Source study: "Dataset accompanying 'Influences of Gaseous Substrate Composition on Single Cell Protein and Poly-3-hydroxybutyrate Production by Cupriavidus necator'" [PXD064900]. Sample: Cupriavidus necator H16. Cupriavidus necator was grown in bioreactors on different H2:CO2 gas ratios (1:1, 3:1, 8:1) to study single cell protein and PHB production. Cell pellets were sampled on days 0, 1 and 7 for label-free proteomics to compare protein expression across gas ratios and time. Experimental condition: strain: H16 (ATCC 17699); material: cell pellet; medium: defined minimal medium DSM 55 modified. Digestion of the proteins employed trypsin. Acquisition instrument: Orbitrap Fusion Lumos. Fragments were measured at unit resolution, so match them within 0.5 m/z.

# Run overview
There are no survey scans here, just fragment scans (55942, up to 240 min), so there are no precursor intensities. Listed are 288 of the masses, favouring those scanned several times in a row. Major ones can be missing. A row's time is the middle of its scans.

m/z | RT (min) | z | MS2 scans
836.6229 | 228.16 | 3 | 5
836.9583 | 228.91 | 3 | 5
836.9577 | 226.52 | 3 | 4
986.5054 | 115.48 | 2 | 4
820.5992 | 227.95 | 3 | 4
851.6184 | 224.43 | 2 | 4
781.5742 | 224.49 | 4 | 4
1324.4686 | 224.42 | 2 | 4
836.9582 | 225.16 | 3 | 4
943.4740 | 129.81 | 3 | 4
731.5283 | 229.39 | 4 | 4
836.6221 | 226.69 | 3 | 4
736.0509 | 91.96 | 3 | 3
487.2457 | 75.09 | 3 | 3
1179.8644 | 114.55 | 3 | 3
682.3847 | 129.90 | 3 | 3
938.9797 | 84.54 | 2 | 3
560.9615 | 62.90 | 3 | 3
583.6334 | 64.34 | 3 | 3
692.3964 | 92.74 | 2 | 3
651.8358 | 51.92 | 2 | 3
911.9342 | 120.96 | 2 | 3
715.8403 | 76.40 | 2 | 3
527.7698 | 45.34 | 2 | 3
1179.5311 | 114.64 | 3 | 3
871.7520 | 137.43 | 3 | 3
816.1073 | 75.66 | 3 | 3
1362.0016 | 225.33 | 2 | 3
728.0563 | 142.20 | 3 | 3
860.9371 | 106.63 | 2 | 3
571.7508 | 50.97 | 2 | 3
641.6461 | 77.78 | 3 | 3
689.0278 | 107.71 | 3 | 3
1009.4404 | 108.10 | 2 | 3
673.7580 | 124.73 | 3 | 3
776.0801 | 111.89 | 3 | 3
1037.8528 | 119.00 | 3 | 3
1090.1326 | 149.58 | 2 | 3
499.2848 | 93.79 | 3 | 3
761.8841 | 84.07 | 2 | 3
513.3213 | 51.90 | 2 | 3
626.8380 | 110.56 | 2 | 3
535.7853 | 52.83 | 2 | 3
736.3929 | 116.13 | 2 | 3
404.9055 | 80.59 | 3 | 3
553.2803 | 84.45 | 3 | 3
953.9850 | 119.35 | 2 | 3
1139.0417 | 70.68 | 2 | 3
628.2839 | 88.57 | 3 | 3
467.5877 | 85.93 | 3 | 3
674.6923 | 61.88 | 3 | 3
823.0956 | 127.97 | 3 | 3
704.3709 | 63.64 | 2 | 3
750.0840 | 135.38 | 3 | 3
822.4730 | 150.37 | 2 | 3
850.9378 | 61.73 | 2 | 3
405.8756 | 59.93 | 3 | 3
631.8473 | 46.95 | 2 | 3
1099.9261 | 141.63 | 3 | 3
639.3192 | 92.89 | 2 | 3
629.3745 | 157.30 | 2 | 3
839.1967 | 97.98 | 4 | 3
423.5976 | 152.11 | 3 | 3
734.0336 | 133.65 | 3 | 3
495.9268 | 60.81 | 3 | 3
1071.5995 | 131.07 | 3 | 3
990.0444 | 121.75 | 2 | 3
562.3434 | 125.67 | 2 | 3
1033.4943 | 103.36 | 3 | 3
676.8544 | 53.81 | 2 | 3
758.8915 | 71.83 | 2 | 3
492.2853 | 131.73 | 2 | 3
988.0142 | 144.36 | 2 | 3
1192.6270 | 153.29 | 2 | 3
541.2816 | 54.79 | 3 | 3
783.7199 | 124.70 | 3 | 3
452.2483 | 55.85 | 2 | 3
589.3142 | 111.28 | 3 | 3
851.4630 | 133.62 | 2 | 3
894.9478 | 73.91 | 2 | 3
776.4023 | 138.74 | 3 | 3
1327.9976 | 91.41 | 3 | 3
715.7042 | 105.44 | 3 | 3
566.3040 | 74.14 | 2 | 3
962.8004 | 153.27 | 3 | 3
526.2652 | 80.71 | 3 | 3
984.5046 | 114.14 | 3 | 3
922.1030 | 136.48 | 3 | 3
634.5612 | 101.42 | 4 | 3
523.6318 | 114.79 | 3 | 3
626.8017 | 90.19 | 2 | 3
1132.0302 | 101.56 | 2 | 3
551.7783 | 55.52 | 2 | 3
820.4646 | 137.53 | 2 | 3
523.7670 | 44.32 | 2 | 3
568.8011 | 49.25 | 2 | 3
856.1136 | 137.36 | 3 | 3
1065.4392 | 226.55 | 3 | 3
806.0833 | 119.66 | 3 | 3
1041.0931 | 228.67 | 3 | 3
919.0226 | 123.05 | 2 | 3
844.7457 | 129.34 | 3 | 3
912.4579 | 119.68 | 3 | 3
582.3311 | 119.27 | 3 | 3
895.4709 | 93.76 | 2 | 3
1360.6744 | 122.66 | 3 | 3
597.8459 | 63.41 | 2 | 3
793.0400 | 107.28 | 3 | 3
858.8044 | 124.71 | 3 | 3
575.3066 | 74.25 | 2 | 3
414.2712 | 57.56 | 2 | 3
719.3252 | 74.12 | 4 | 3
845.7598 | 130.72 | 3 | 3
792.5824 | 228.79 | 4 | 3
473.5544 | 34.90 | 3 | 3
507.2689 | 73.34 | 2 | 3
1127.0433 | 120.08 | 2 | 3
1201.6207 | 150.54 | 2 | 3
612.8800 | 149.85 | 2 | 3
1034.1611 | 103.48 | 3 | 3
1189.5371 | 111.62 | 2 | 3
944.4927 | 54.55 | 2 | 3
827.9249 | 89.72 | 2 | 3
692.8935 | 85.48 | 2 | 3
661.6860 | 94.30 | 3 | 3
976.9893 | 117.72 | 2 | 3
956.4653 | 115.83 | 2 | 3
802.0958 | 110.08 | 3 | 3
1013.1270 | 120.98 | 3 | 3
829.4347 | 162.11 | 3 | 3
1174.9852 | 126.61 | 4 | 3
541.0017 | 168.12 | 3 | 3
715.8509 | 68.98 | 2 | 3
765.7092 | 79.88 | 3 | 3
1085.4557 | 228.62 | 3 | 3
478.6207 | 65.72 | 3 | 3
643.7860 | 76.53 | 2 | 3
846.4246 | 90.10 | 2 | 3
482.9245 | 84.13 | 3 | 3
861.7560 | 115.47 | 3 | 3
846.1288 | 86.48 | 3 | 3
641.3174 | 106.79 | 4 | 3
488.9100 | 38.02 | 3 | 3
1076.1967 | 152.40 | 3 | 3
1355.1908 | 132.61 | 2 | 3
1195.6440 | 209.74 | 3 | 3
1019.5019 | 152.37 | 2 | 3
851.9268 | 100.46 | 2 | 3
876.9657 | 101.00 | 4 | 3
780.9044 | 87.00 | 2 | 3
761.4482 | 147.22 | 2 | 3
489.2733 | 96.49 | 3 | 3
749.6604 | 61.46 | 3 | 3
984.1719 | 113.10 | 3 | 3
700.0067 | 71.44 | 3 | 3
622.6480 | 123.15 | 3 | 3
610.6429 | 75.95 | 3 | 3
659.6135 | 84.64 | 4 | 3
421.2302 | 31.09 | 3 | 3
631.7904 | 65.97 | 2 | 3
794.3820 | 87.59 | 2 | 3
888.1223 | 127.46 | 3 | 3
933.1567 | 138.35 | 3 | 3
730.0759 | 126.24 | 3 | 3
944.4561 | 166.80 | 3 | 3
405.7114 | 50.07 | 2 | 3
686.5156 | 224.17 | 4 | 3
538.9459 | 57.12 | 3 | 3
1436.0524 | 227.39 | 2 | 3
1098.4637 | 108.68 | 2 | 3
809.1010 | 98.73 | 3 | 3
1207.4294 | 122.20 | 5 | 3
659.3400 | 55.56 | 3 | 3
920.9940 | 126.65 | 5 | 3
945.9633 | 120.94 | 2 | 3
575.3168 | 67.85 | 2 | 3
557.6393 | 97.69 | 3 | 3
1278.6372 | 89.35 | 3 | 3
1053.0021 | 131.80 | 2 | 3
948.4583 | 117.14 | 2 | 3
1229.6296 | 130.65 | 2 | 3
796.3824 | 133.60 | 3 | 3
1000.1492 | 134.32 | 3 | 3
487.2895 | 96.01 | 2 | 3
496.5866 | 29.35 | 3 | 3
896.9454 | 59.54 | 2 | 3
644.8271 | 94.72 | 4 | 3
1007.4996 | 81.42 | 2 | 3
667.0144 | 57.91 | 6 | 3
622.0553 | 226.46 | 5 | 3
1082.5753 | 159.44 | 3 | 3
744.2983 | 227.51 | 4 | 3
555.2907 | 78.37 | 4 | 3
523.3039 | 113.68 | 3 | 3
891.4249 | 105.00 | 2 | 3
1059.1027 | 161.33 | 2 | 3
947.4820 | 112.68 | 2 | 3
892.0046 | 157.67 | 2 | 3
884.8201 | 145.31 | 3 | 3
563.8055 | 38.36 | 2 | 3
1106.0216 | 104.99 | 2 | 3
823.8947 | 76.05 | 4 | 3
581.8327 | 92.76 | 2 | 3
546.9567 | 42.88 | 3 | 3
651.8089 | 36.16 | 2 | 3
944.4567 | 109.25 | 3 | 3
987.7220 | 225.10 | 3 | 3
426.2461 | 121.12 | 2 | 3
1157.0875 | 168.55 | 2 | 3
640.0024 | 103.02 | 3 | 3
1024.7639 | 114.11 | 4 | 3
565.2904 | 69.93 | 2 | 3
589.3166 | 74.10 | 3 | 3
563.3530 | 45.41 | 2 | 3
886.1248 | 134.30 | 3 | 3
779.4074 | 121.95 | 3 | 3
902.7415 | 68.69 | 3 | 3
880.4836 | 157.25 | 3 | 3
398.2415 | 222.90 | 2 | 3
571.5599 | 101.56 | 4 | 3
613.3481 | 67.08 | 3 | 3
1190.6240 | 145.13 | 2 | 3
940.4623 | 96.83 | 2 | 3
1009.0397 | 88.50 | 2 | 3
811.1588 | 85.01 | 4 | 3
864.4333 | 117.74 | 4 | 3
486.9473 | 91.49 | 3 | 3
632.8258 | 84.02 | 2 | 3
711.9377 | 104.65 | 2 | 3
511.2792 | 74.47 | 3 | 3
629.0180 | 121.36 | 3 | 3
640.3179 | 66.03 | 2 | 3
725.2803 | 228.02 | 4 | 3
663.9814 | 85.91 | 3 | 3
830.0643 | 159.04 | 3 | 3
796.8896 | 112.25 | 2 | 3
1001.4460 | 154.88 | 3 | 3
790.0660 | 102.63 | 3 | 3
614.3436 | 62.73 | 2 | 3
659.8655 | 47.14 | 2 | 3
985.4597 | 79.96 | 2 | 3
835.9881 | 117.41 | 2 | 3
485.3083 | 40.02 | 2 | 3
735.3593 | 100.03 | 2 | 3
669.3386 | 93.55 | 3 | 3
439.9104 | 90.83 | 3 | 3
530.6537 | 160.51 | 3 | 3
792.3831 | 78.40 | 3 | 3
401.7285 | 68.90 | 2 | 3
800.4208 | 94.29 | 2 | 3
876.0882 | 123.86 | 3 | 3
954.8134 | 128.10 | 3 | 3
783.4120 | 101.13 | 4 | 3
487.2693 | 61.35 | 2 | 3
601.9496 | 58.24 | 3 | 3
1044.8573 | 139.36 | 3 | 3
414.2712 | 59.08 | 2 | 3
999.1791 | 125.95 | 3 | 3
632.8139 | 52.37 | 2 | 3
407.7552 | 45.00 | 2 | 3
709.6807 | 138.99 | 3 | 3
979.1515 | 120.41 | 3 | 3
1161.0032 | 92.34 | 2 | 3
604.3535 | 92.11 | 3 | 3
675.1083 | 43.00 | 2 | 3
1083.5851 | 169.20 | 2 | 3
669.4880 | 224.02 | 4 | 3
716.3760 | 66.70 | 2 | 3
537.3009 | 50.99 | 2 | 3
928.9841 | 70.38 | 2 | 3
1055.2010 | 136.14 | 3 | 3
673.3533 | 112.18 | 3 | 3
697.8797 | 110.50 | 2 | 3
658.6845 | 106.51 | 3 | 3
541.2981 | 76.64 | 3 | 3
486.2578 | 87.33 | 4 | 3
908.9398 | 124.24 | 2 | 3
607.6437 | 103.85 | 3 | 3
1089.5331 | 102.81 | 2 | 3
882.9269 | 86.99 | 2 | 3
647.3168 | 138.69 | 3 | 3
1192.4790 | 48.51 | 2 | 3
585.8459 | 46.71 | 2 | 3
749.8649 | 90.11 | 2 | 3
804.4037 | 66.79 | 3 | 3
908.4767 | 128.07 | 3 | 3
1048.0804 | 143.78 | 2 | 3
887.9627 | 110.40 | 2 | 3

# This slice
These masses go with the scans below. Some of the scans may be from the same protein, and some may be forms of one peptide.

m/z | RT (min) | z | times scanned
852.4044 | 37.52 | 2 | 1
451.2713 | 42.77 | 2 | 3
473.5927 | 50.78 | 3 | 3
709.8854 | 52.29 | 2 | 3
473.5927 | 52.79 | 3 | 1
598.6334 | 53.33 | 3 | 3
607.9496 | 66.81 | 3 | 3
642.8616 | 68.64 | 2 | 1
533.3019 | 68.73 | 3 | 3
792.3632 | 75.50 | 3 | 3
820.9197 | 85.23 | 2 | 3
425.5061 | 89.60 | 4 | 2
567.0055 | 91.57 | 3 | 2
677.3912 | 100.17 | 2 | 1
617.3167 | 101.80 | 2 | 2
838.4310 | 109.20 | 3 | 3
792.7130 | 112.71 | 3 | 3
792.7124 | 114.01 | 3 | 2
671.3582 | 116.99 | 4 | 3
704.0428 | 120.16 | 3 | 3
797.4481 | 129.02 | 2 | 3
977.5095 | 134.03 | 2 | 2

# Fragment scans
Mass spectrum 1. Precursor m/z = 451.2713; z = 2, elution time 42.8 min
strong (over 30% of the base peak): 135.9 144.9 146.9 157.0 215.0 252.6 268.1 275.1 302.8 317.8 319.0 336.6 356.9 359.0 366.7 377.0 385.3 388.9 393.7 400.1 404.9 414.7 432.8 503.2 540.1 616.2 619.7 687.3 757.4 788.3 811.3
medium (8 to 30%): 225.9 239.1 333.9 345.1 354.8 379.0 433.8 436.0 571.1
Leading candidate: ITALVEQK [confident]
Fragment matches:
146.9 → y1+
215.0 → b2+
275.1 → y2+
503.2 → y4+
616.2 → y5+
687.3 → y6+
788.3 → y7+

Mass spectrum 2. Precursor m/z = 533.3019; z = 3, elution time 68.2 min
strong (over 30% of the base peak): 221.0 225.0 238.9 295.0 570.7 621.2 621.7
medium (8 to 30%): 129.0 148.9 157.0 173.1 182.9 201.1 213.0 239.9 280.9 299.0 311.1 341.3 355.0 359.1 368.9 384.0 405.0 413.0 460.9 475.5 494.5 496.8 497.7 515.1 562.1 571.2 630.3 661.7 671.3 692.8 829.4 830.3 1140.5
Leading candidate: VGTVTPDVAQAVKNAK [fairly confident]
Fragment matches:
129.0 → a2+ or y1-H2O+
157.0 → b2+
201.1 → y2-NH3+
570.7 → y11++
621.2 → y12++
630.3 → y6+
671.3 → y13++
829.4 → y8+
1140.5 → y11+

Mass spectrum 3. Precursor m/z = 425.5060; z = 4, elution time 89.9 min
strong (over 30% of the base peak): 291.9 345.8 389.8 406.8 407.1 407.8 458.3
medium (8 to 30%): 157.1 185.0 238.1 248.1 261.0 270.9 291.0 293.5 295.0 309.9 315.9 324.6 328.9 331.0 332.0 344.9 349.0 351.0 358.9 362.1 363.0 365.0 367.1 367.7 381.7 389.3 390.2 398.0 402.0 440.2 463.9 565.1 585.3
Leading candidate: IRFPATSGIGIKPVSR [fairly confident]
Fragment matches:
157.1 → y1-H2O+
389.3 → a3+
406.8 → b8-H2O++
458.3 → y4+
585.3 → b5+

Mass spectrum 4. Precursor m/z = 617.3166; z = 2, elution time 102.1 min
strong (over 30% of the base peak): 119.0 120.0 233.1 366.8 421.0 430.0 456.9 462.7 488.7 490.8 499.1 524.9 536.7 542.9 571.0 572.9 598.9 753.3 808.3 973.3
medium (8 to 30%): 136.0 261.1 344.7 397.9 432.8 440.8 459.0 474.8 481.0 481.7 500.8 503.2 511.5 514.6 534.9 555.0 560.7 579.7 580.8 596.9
Leading candidate: LFGYNSYTIR [fairly confident]
Fragment matches:
136.0 → Imm-Y
233.1 → a2+
261.1 → b2+
459.0 → y7++
481.0 → b4+
560.7 → y9++
753.3 → y6+
973.3 → y8+

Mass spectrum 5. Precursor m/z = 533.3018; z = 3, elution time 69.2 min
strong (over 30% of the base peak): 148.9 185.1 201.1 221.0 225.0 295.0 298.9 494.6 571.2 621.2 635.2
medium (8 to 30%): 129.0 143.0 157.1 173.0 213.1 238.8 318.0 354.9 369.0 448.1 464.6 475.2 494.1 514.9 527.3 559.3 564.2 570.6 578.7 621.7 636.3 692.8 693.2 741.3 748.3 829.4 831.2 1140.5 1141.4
The same precursor as scan 2. Recurring here: that scan's b2+, y8+, y11+, y11++ and y12++.
Leading candidate: VGTVTPDVAQAVKNAK [fairly confident]
Fragment matches:
129.0 → a2+ or y1-H2O+
157.1 → b2+
464.6 → y9++
559.3 → y5+
571.2 → y11++
621.2 → y12++
829.4 → y8+
1140.5 → y11+
1141.4 → y11+ 13C

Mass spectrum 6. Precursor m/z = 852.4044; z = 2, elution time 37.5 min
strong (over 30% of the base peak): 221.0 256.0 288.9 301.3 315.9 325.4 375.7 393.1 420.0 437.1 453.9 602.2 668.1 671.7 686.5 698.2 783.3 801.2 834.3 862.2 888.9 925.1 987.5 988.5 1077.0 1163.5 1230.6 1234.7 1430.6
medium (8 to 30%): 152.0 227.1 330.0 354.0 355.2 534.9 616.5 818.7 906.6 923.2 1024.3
Leading candidate: ATTEAAATGM(+15.99)PAGSPAQR [fairly confident]
Fragment matches:
256.0 → b3-H2O+
616.5 → b7+
686.5 → y7+
783.3 → y8+
987.5 → y10+
1230.6 → y13+
1430.6 → y15+

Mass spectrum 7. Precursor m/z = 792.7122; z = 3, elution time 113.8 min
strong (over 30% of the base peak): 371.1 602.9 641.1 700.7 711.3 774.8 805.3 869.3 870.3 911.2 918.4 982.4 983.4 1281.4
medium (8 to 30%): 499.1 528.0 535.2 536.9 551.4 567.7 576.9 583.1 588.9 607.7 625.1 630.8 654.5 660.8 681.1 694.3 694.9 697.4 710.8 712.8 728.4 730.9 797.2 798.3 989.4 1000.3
Leading candidate: YAGKDYVNPGSEILSAEM(+15.99)M(+15.99)LR [fairly confident]
Fragment matches:
535.2 → b5+
567.7 → b11-H2O++
576.9 → b11++
641.1 → b12++
681.1 → b6-NH3+
694.3 → y5-NH3+
711.3 → y5+
797.2 → b7+
869.3 → y7+
870.3 → y7+ 13C
911.2 → b8+
982.4 → y8+
1281.4 → b12+

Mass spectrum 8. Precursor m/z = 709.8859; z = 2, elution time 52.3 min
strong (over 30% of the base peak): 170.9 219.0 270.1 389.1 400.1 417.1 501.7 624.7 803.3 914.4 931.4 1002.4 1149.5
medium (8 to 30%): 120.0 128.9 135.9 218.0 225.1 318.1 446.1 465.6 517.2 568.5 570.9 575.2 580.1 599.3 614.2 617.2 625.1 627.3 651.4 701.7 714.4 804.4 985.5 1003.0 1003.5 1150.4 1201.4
Leading candidate: VAVFAQGEKAEAAK [confident]
Fragment matches:
120.0 → Imm-F
128.9 → y1-H2O+
170.9 → b2+
218.0 → y2+
270.1 → b3+
417.1 → b4+
465.6 → b9++
501.7 → y10++
575.2 → y11++
599.3 → y6-H2O+ or b6-NH3+
617.2 → y6+
624.7 → y12++
651.4 → y13-H2O++
701.7 → precursor-NH3++
803.3 → y8+
804.4 → y8+ 13C
914.4 → y9-NH3+
931.4 → y9+
985.5 → y10-NH3+
1002.4 → y10+
1149.5 → y11+
1150.4 → y11+ 13C
1201.4 → b12+

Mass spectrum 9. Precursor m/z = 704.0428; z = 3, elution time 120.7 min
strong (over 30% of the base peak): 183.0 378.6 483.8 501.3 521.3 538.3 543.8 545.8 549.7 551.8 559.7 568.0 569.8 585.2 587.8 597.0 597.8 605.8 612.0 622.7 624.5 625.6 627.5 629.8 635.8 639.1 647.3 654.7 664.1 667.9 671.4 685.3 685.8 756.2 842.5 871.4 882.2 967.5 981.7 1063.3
Leading candidate: RSEPGDGGPIATTADLAALVAK [fairly confident]
Fragment matches:
378.6 → b8++
483.8 → b10++
501.3 → y5+
569.8 → b12++
629.8 → y13++
685.3 → y7+
756.2 → b8+
871.4 → y9+

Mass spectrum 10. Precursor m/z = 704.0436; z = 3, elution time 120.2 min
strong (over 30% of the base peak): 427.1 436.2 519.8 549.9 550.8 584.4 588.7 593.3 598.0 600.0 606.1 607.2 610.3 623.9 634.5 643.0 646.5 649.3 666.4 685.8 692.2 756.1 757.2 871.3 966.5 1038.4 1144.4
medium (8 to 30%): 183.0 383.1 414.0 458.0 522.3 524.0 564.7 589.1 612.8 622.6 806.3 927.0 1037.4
Leading candidate: RSEPGDGGPIATTADLAALVAK [fairly confident]
Fragment matches:
427.1 → b9++
436.2 → y9++
756.1 → b8+
871.3 → y9+
966.5 → b10+
1037.4 → b11+
1144.4 → y12+

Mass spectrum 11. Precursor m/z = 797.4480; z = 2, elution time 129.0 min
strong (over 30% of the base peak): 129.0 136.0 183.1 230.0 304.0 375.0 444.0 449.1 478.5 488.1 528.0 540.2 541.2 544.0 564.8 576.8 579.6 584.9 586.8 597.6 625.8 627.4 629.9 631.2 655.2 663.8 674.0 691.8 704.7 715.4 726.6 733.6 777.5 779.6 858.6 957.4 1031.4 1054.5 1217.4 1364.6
Leading candidate: TKFYPIDEALGLVK [fairly confident]
Fragment matches:
129.0 → y1-H2O+
136.0 → Imm-Y
230.0 → b2+
540.2 → b4+
957.4 → y9+
1054.5 → y10+
1364.6 → y12+

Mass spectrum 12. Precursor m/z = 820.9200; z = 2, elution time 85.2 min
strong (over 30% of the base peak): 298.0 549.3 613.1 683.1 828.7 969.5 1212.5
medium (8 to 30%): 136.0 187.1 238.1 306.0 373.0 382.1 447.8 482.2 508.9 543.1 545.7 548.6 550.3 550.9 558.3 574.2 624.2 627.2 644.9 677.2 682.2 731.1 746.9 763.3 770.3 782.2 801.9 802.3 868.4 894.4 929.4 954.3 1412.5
Leading candidate: EVSLNETGVVPPM(+15.99)PR [confident]
Fragment matches:
298.0 → b3-H2O+
543.1 → b5+
613.1 → y5+
802.3 → a8+
868.4 → y8+
929.4 → b9+
969.5 → y9+
1212.5 → y11+
1412.5 → y13+

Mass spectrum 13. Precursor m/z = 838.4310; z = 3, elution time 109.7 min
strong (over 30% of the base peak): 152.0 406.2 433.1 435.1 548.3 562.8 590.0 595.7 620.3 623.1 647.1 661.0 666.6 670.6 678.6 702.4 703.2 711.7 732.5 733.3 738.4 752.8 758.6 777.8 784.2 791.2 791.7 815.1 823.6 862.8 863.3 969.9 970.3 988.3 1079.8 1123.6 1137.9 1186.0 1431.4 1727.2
Leading candidate: AAPDGYTLGIATASTHGINPAVYPR [fairly confident]
Fragment matches:
435.1 → y3+
647.1 → y19+++
702.4 → y6+
777.8 → y15++
791.2 → y23+++
815.1 → y24+++
862.8 → y17++
969.9 → y19++
1079.8 → y21++
1123.6 → y10+
1137.9 → y22++
1186.0 → y23++

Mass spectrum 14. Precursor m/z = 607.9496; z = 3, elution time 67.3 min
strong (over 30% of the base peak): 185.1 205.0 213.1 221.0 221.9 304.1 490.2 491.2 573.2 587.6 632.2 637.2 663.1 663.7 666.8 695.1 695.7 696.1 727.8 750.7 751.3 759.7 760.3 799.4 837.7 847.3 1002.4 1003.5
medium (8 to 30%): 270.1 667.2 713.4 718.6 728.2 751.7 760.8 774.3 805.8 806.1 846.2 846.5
Leading candidate: FGVEGGTGTGGQHM(+15.99)PFAR [confident]
Fragment matches:
205.0 → b2+
304.1 → b3+
490.2 → y4+ or b5+
587.6 → y11++
637.2 → y5+
666.8 → y13++ or b14++
695.1 → y14++
759.7 → y15++
774.3 → y6+
837.7 → y17++

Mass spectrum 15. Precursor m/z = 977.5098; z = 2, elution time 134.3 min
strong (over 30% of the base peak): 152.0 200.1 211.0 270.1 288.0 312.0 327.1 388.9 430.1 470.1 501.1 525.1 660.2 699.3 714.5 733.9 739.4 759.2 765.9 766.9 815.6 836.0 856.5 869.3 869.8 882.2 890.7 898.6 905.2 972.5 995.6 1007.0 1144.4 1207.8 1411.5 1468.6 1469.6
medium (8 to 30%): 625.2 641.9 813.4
Leading candidate: SEPGDGGPIATTADLAALVAK [fairly confident]
Fragment matches:
430.1 → y4+
501.1 → y5+
525.1 → b6-H2O+
869.3 → y19++
972.5 → y10+
1144.4 → y12+
1411.5 → y15+
1468.6 → y16+
1469.6 → y16+ 13C

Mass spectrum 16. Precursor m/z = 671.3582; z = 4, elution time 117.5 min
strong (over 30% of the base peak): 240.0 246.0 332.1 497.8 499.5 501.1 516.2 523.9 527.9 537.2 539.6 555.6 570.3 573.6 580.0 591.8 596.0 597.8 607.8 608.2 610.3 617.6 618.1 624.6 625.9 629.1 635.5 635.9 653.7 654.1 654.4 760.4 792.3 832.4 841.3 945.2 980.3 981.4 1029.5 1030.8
Leading candidate: LGPDGALVAFDKDPAAIAEAGTIKDAR [fairly confident]
Fragment matches:
240.0 → a3+
246.0 → y2+
760.4 → y7+
945.2 → y18++
980.3 → y19++

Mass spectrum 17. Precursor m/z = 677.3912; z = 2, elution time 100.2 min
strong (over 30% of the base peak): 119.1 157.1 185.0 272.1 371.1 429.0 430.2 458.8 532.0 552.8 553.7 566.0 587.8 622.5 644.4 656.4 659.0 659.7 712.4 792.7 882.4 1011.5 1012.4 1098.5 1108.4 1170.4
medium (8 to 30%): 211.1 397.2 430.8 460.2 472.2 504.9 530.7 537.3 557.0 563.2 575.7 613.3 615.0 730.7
Leading candidate: ALASEGLVVIEPR [confident]
Fragment matches:
157.1 → a2+
185.0 → b2+
272.1 → y2+
472.2 → b5+
613.3 → y5+
712.4 → y6+
882.4 → y8+
1011.5 → y9+
1012.4 → y9+ 13C
1098.5 → y10+

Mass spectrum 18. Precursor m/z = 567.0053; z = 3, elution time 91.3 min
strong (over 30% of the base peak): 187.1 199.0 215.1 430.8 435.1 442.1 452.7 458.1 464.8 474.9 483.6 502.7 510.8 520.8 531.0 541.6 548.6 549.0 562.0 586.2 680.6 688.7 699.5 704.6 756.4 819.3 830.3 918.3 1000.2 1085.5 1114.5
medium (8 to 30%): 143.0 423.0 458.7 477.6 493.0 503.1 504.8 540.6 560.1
Leading candidate: IRFPATSGIGIKPVSR [fairly confident]
Fragment matches:
435.1 → y8++
458.1 → y4+
477.6 → y14+++
503.1 → b15-H2O+++ or b15-NH3+++
586.2 → y5+
699.5 → y6+
756.4 → y7+
830.3 → b8+
1114.5 → y11+

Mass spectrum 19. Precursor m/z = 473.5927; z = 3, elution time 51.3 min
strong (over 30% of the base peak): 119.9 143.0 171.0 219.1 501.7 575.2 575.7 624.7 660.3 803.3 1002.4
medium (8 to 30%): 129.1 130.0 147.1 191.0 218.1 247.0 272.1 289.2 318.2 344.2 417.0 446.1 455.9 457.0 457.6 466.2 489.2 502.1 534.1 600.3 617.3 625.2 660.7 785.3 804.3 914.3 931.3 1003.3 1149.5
Same neutral mass as scan 8, at another charge. The peaks in common include scan 8's y6+, y8+, y9+, y10+, y10++, y11+, y11++ and y12++.
Leading candidate: VAVFAQGEKAEAAK [confident]
Fragment matches:
119.9 → Imm-F
129.1 → y1-H2O+
143.0 → a2+
147.1 → y1+
171.0 → b2+
218.1 → y2+
272.1 → y3-NH3+
289.2 → y3+
417.0 → b4+
466.2 → y9++ or b9++
489.2 → y5+
502.1 → y10++
575.2 → y11++
600.3 → y6-NH3+
617.3 → y6+
624.7 → y12++
660.3 → y13++
785.3 → y8-H2O+ or b8-NH3+
803.3 → y8+
804.3 → y8+ 13C
931.3 → y9+
1002.4 → y10+
1003.3 → y10+ 13C
1149.5 → y11+

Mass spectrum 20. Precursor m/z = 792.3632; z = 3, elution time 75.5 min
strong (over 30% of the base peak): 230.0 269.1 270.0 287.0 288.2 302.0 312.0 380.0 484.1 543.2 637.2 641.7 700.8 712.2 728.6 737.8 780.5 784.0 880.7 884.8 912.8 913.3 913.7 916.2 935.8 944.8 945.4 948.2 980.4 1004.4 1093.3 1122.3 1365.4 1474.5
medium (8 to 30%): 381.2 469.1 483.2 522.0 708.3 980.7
Leading candidate: EGTQAGPM(+15.99)LPM(+15.99)HGEQAALGYER [fairly confident]
Fragment matches:
469.1 → b5-H2O+
637.2 → y5+
641.7 → b12++
708.3 → y6+
737.8 → y13++
916.2 → y16++
944.8 → y17++
980.4 → y18++
1093.3 → y10+
1474.5 → y13+

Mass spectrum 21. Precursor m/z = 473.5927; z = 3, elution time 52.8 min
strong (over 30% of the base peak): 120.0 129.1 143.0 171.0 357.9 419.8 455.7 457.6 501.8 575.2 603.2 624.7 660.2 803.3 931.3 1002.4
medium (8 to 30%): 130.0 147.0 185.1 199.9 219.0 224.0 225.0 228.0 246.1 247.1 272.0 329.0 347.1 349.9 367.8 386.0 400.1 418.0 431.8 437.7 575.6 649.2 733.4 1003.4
Same precursor as scan 19, but 2 min later. Shared peaks include scan 19's y1+, y8+, y9+, y10+, y10++, y11++, y12++ and y13++.
Leading candidate: VAVFAQGEKAEAAK [confident]
Fragment matches:
120.0 → Imm-F
129.1 → y1-H2O+
143.0 → a2+
147.0 → y1+
171.0 → b2+
272.0 → y3-NH3+
418.0 → y4+
501.8 → y10++
575.2 → y11++
624.7 → y12++
660.2 → y13++
803.3 → y8+
931.3 → y9+
1002.4 → y10+
1003.4 → y10+ 13C

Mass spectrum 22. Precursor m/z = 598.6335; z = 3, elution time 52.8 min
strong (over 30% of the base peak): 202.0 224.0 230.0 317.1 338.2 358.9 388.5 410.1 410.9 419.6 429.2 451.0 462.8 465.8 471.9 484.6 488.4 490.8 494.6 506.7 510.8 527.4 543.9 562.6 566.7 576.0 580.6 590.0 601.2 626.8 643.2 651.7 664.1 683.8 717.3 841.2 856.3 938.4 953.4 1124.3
Leading candidate: TQVVNKGEPIQM(+15.99)DYR [confident]
Fragment matches:
202.0 → a2+
230.0 → b2+
338.2 → y2+
562.6 → y9++
626.8 → y10++
683.8 → y11++
841.2 → y6+
856.3 → b8+
938.4 → y7+
953.4 → b9+
1124.3 → y9+

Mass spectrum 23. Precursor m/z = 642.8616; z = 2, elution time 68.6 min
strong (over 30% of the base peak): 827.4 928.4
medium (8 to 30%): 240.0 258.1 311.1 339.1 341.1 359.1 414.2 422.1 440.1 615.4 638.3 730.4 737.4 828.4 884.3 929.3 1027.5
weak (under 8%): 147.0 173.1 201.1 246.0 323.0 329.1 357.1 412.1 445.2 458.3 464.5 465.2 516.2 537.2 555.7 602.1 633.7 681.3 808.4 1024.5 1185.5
Against scan 5, the neutral mass is about 313.17 Da lighter. Moved by the same mass, divided by the ion's charge: that scan's y5+ to 246.0 (y2+ here), y8+ to 516.2 (y5+ here), y11+ to 827.4 (y8+ here), y11++ to 414.2 (y8++ here).
Leading candidate: VGTVTPDVAQAVK [confident]
Fragment matches:
147.0 → y1+
240.0 → b3-H2O+
246.0 → y2+
258.1 → b3+
329.1 → a4+
339.1 → b4-H2O+
357.1 → b4+
414.2 → y8++
440.1 → b5-H2O+
445.2 → y4+
458.3 → b5+
465.2 → y9++
516.2 → y5+
537.2 → b6-H2O+
555.7 → y11-H2O++
615.4 → y6+
730.4 → y7+
827.4 → y8+
828.4 → y8+ 13C
928.4 → y9+
929.3 → y9+ 13C
1027.5 → y10+
1185.5 → y12+

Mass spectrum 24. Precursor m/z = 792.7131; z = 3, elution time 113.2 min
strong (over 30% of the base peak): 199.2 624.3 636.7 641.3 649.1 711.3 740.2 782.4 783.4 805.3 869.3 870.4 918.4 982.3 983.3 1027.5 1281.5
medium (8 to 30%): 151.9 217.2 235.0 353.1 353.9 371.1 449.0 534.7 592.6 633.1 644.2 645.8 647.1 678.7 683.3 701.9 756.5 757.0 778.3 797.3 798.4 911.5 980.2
Same precursor as scan 7. Shared peaks include that scan's b7+, b8+, b12+, b12++, y5+, y7+ and y8+.
Leading candidate: YAGKDYVNPGSEILSAEM(+15.99)M(+15.99)LR [fairly confident]
Fragment matches:
217.2 → b2-H2O+
235.0 → b2+
641.3 → b12++
711.3 → y5+
782.4 → y6+
797.3 → b7+
798.4 → b15++
869.3 → y7+
911.5 → b8+
982.3 → y8+
983.3 → y8+ 13C
1281.5 → b12+

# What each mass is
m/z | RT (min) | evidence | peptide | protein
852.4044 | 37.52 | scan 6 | ATTEAAATGM(+15.99)PAGSPAQR | Conserved hypothetical membrane associated protein (Q0K4T2)
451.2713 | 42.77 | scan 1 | ITALVEQK | ttg2D
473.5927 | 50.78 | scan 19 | VAVFAQGEKAEAAK | rplA
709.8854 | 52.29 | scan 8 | VAVFAQGEKAEAAK | rplA
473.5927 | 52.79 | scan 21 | VAVFAQGEKAEAAK | rplA
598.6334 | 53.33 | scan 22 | TQVVNKGEPIQM(+15.99)DYR | ttg2D
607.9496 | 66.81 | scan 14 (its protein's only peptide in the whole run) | FGVEGGTGTGGQHM(+15.99)PFAR | Endoribonuclease (Q0K1X6) (rests on one peptide)
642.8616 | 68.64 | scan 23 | VGTVTPDVAQAVK | rplA
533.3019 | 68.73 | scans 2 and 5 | VGTVTPDVAQAVKNAK | rplA
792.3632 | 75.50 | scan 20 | EGTQAGPM(+15.99)LPM(+15.99)HGEQAALGYER | Conserved hypothetical membrane associated protein (Q0K4T2)
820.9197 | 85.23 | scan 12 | EVSLNETGVVPPM(+15.99)PR | DUF541 domain-containing protein (Q0K7G8)
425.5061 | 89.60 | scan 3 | IRFPATSGIGIKPVSR | icd1
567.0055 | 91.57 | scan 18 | IRFPATSGIGIKPVSR | icd1
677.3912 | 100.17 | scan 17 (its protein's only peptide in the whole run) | ALASEGLVVIEPR | Transcriptional regulator (Q0K016) (rests on one peptide)
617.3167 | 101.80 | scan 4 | LFGYNSYTIR | DUF541 domain-containing protein (Q0K7G8)
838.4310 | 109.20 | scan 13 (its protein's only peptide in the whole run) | AAPDGYTLGIATASTHGINPAVYPR | Probable extra-cytoplasmic solute receptor (Q0KCM0) (rests on one peptide)
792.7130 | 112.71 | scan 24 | YAGKDYVNPGSEILSAEM(+15.99)M(+15.99)LR | icd1
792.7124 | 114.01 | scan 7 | YAGKDYVNPGSEILSAEM(+15.99)M(+15.99)LR | icd1
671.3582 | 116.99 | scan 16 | LGPDGALVAFDKDPAAIAEAGTIKDAR | rsmH
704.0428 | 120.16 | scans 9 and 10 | RSEPGDGGPIATTADLAALVAK | rsmH
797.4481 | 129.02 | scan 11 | TKFYPIDEALGLVK | rplA
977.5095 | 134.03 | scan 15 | SEPGDGGPIATTADLAALVAK | rsmH

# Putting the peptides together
- Scans 1 and 22: 2 peptides of ABC transporter substrate-binding protein (ttg2D, Q0K680). These scans cover residues 60-67 and 139-153 of its 209 residues.
- Scans 2, 5, 8, 11, 19, 21 and 23: 4 peptides of Large ribosomal subunit protein uL1 (rplA, Q0K603). These scans cover residues 18-31, 75-88 and 142-157 of its 231 residues.
- Scans 3, 7, 18 and 24: 2 peptides of Isocitrate dehydrogenase [NADP] (icd1, Q0K790). These scans cover residues 188-203 and 345-365 of its 416 residues.
- Scans 4 and 12: 2 peptides of DUF541 domain-containing protein (H16_A2977, Q0K7G8). These scans cover residues 171-195 of its 232 residues.
- Scans 6 and 20: 2 peptides of Conserved hypothetical membrane associated protein (H16_B0191, Q0K4T2). These scans cover residues 28-45 and 60-81 of its 115 residues.
- Scans 9, 10, 15 and 16: 3 peptides of Ribosomal RNA small subunit methyltransferase H (rsmH, Q0K6L6). These scans cover residues 52-78 and 176-197 of its 333 residues.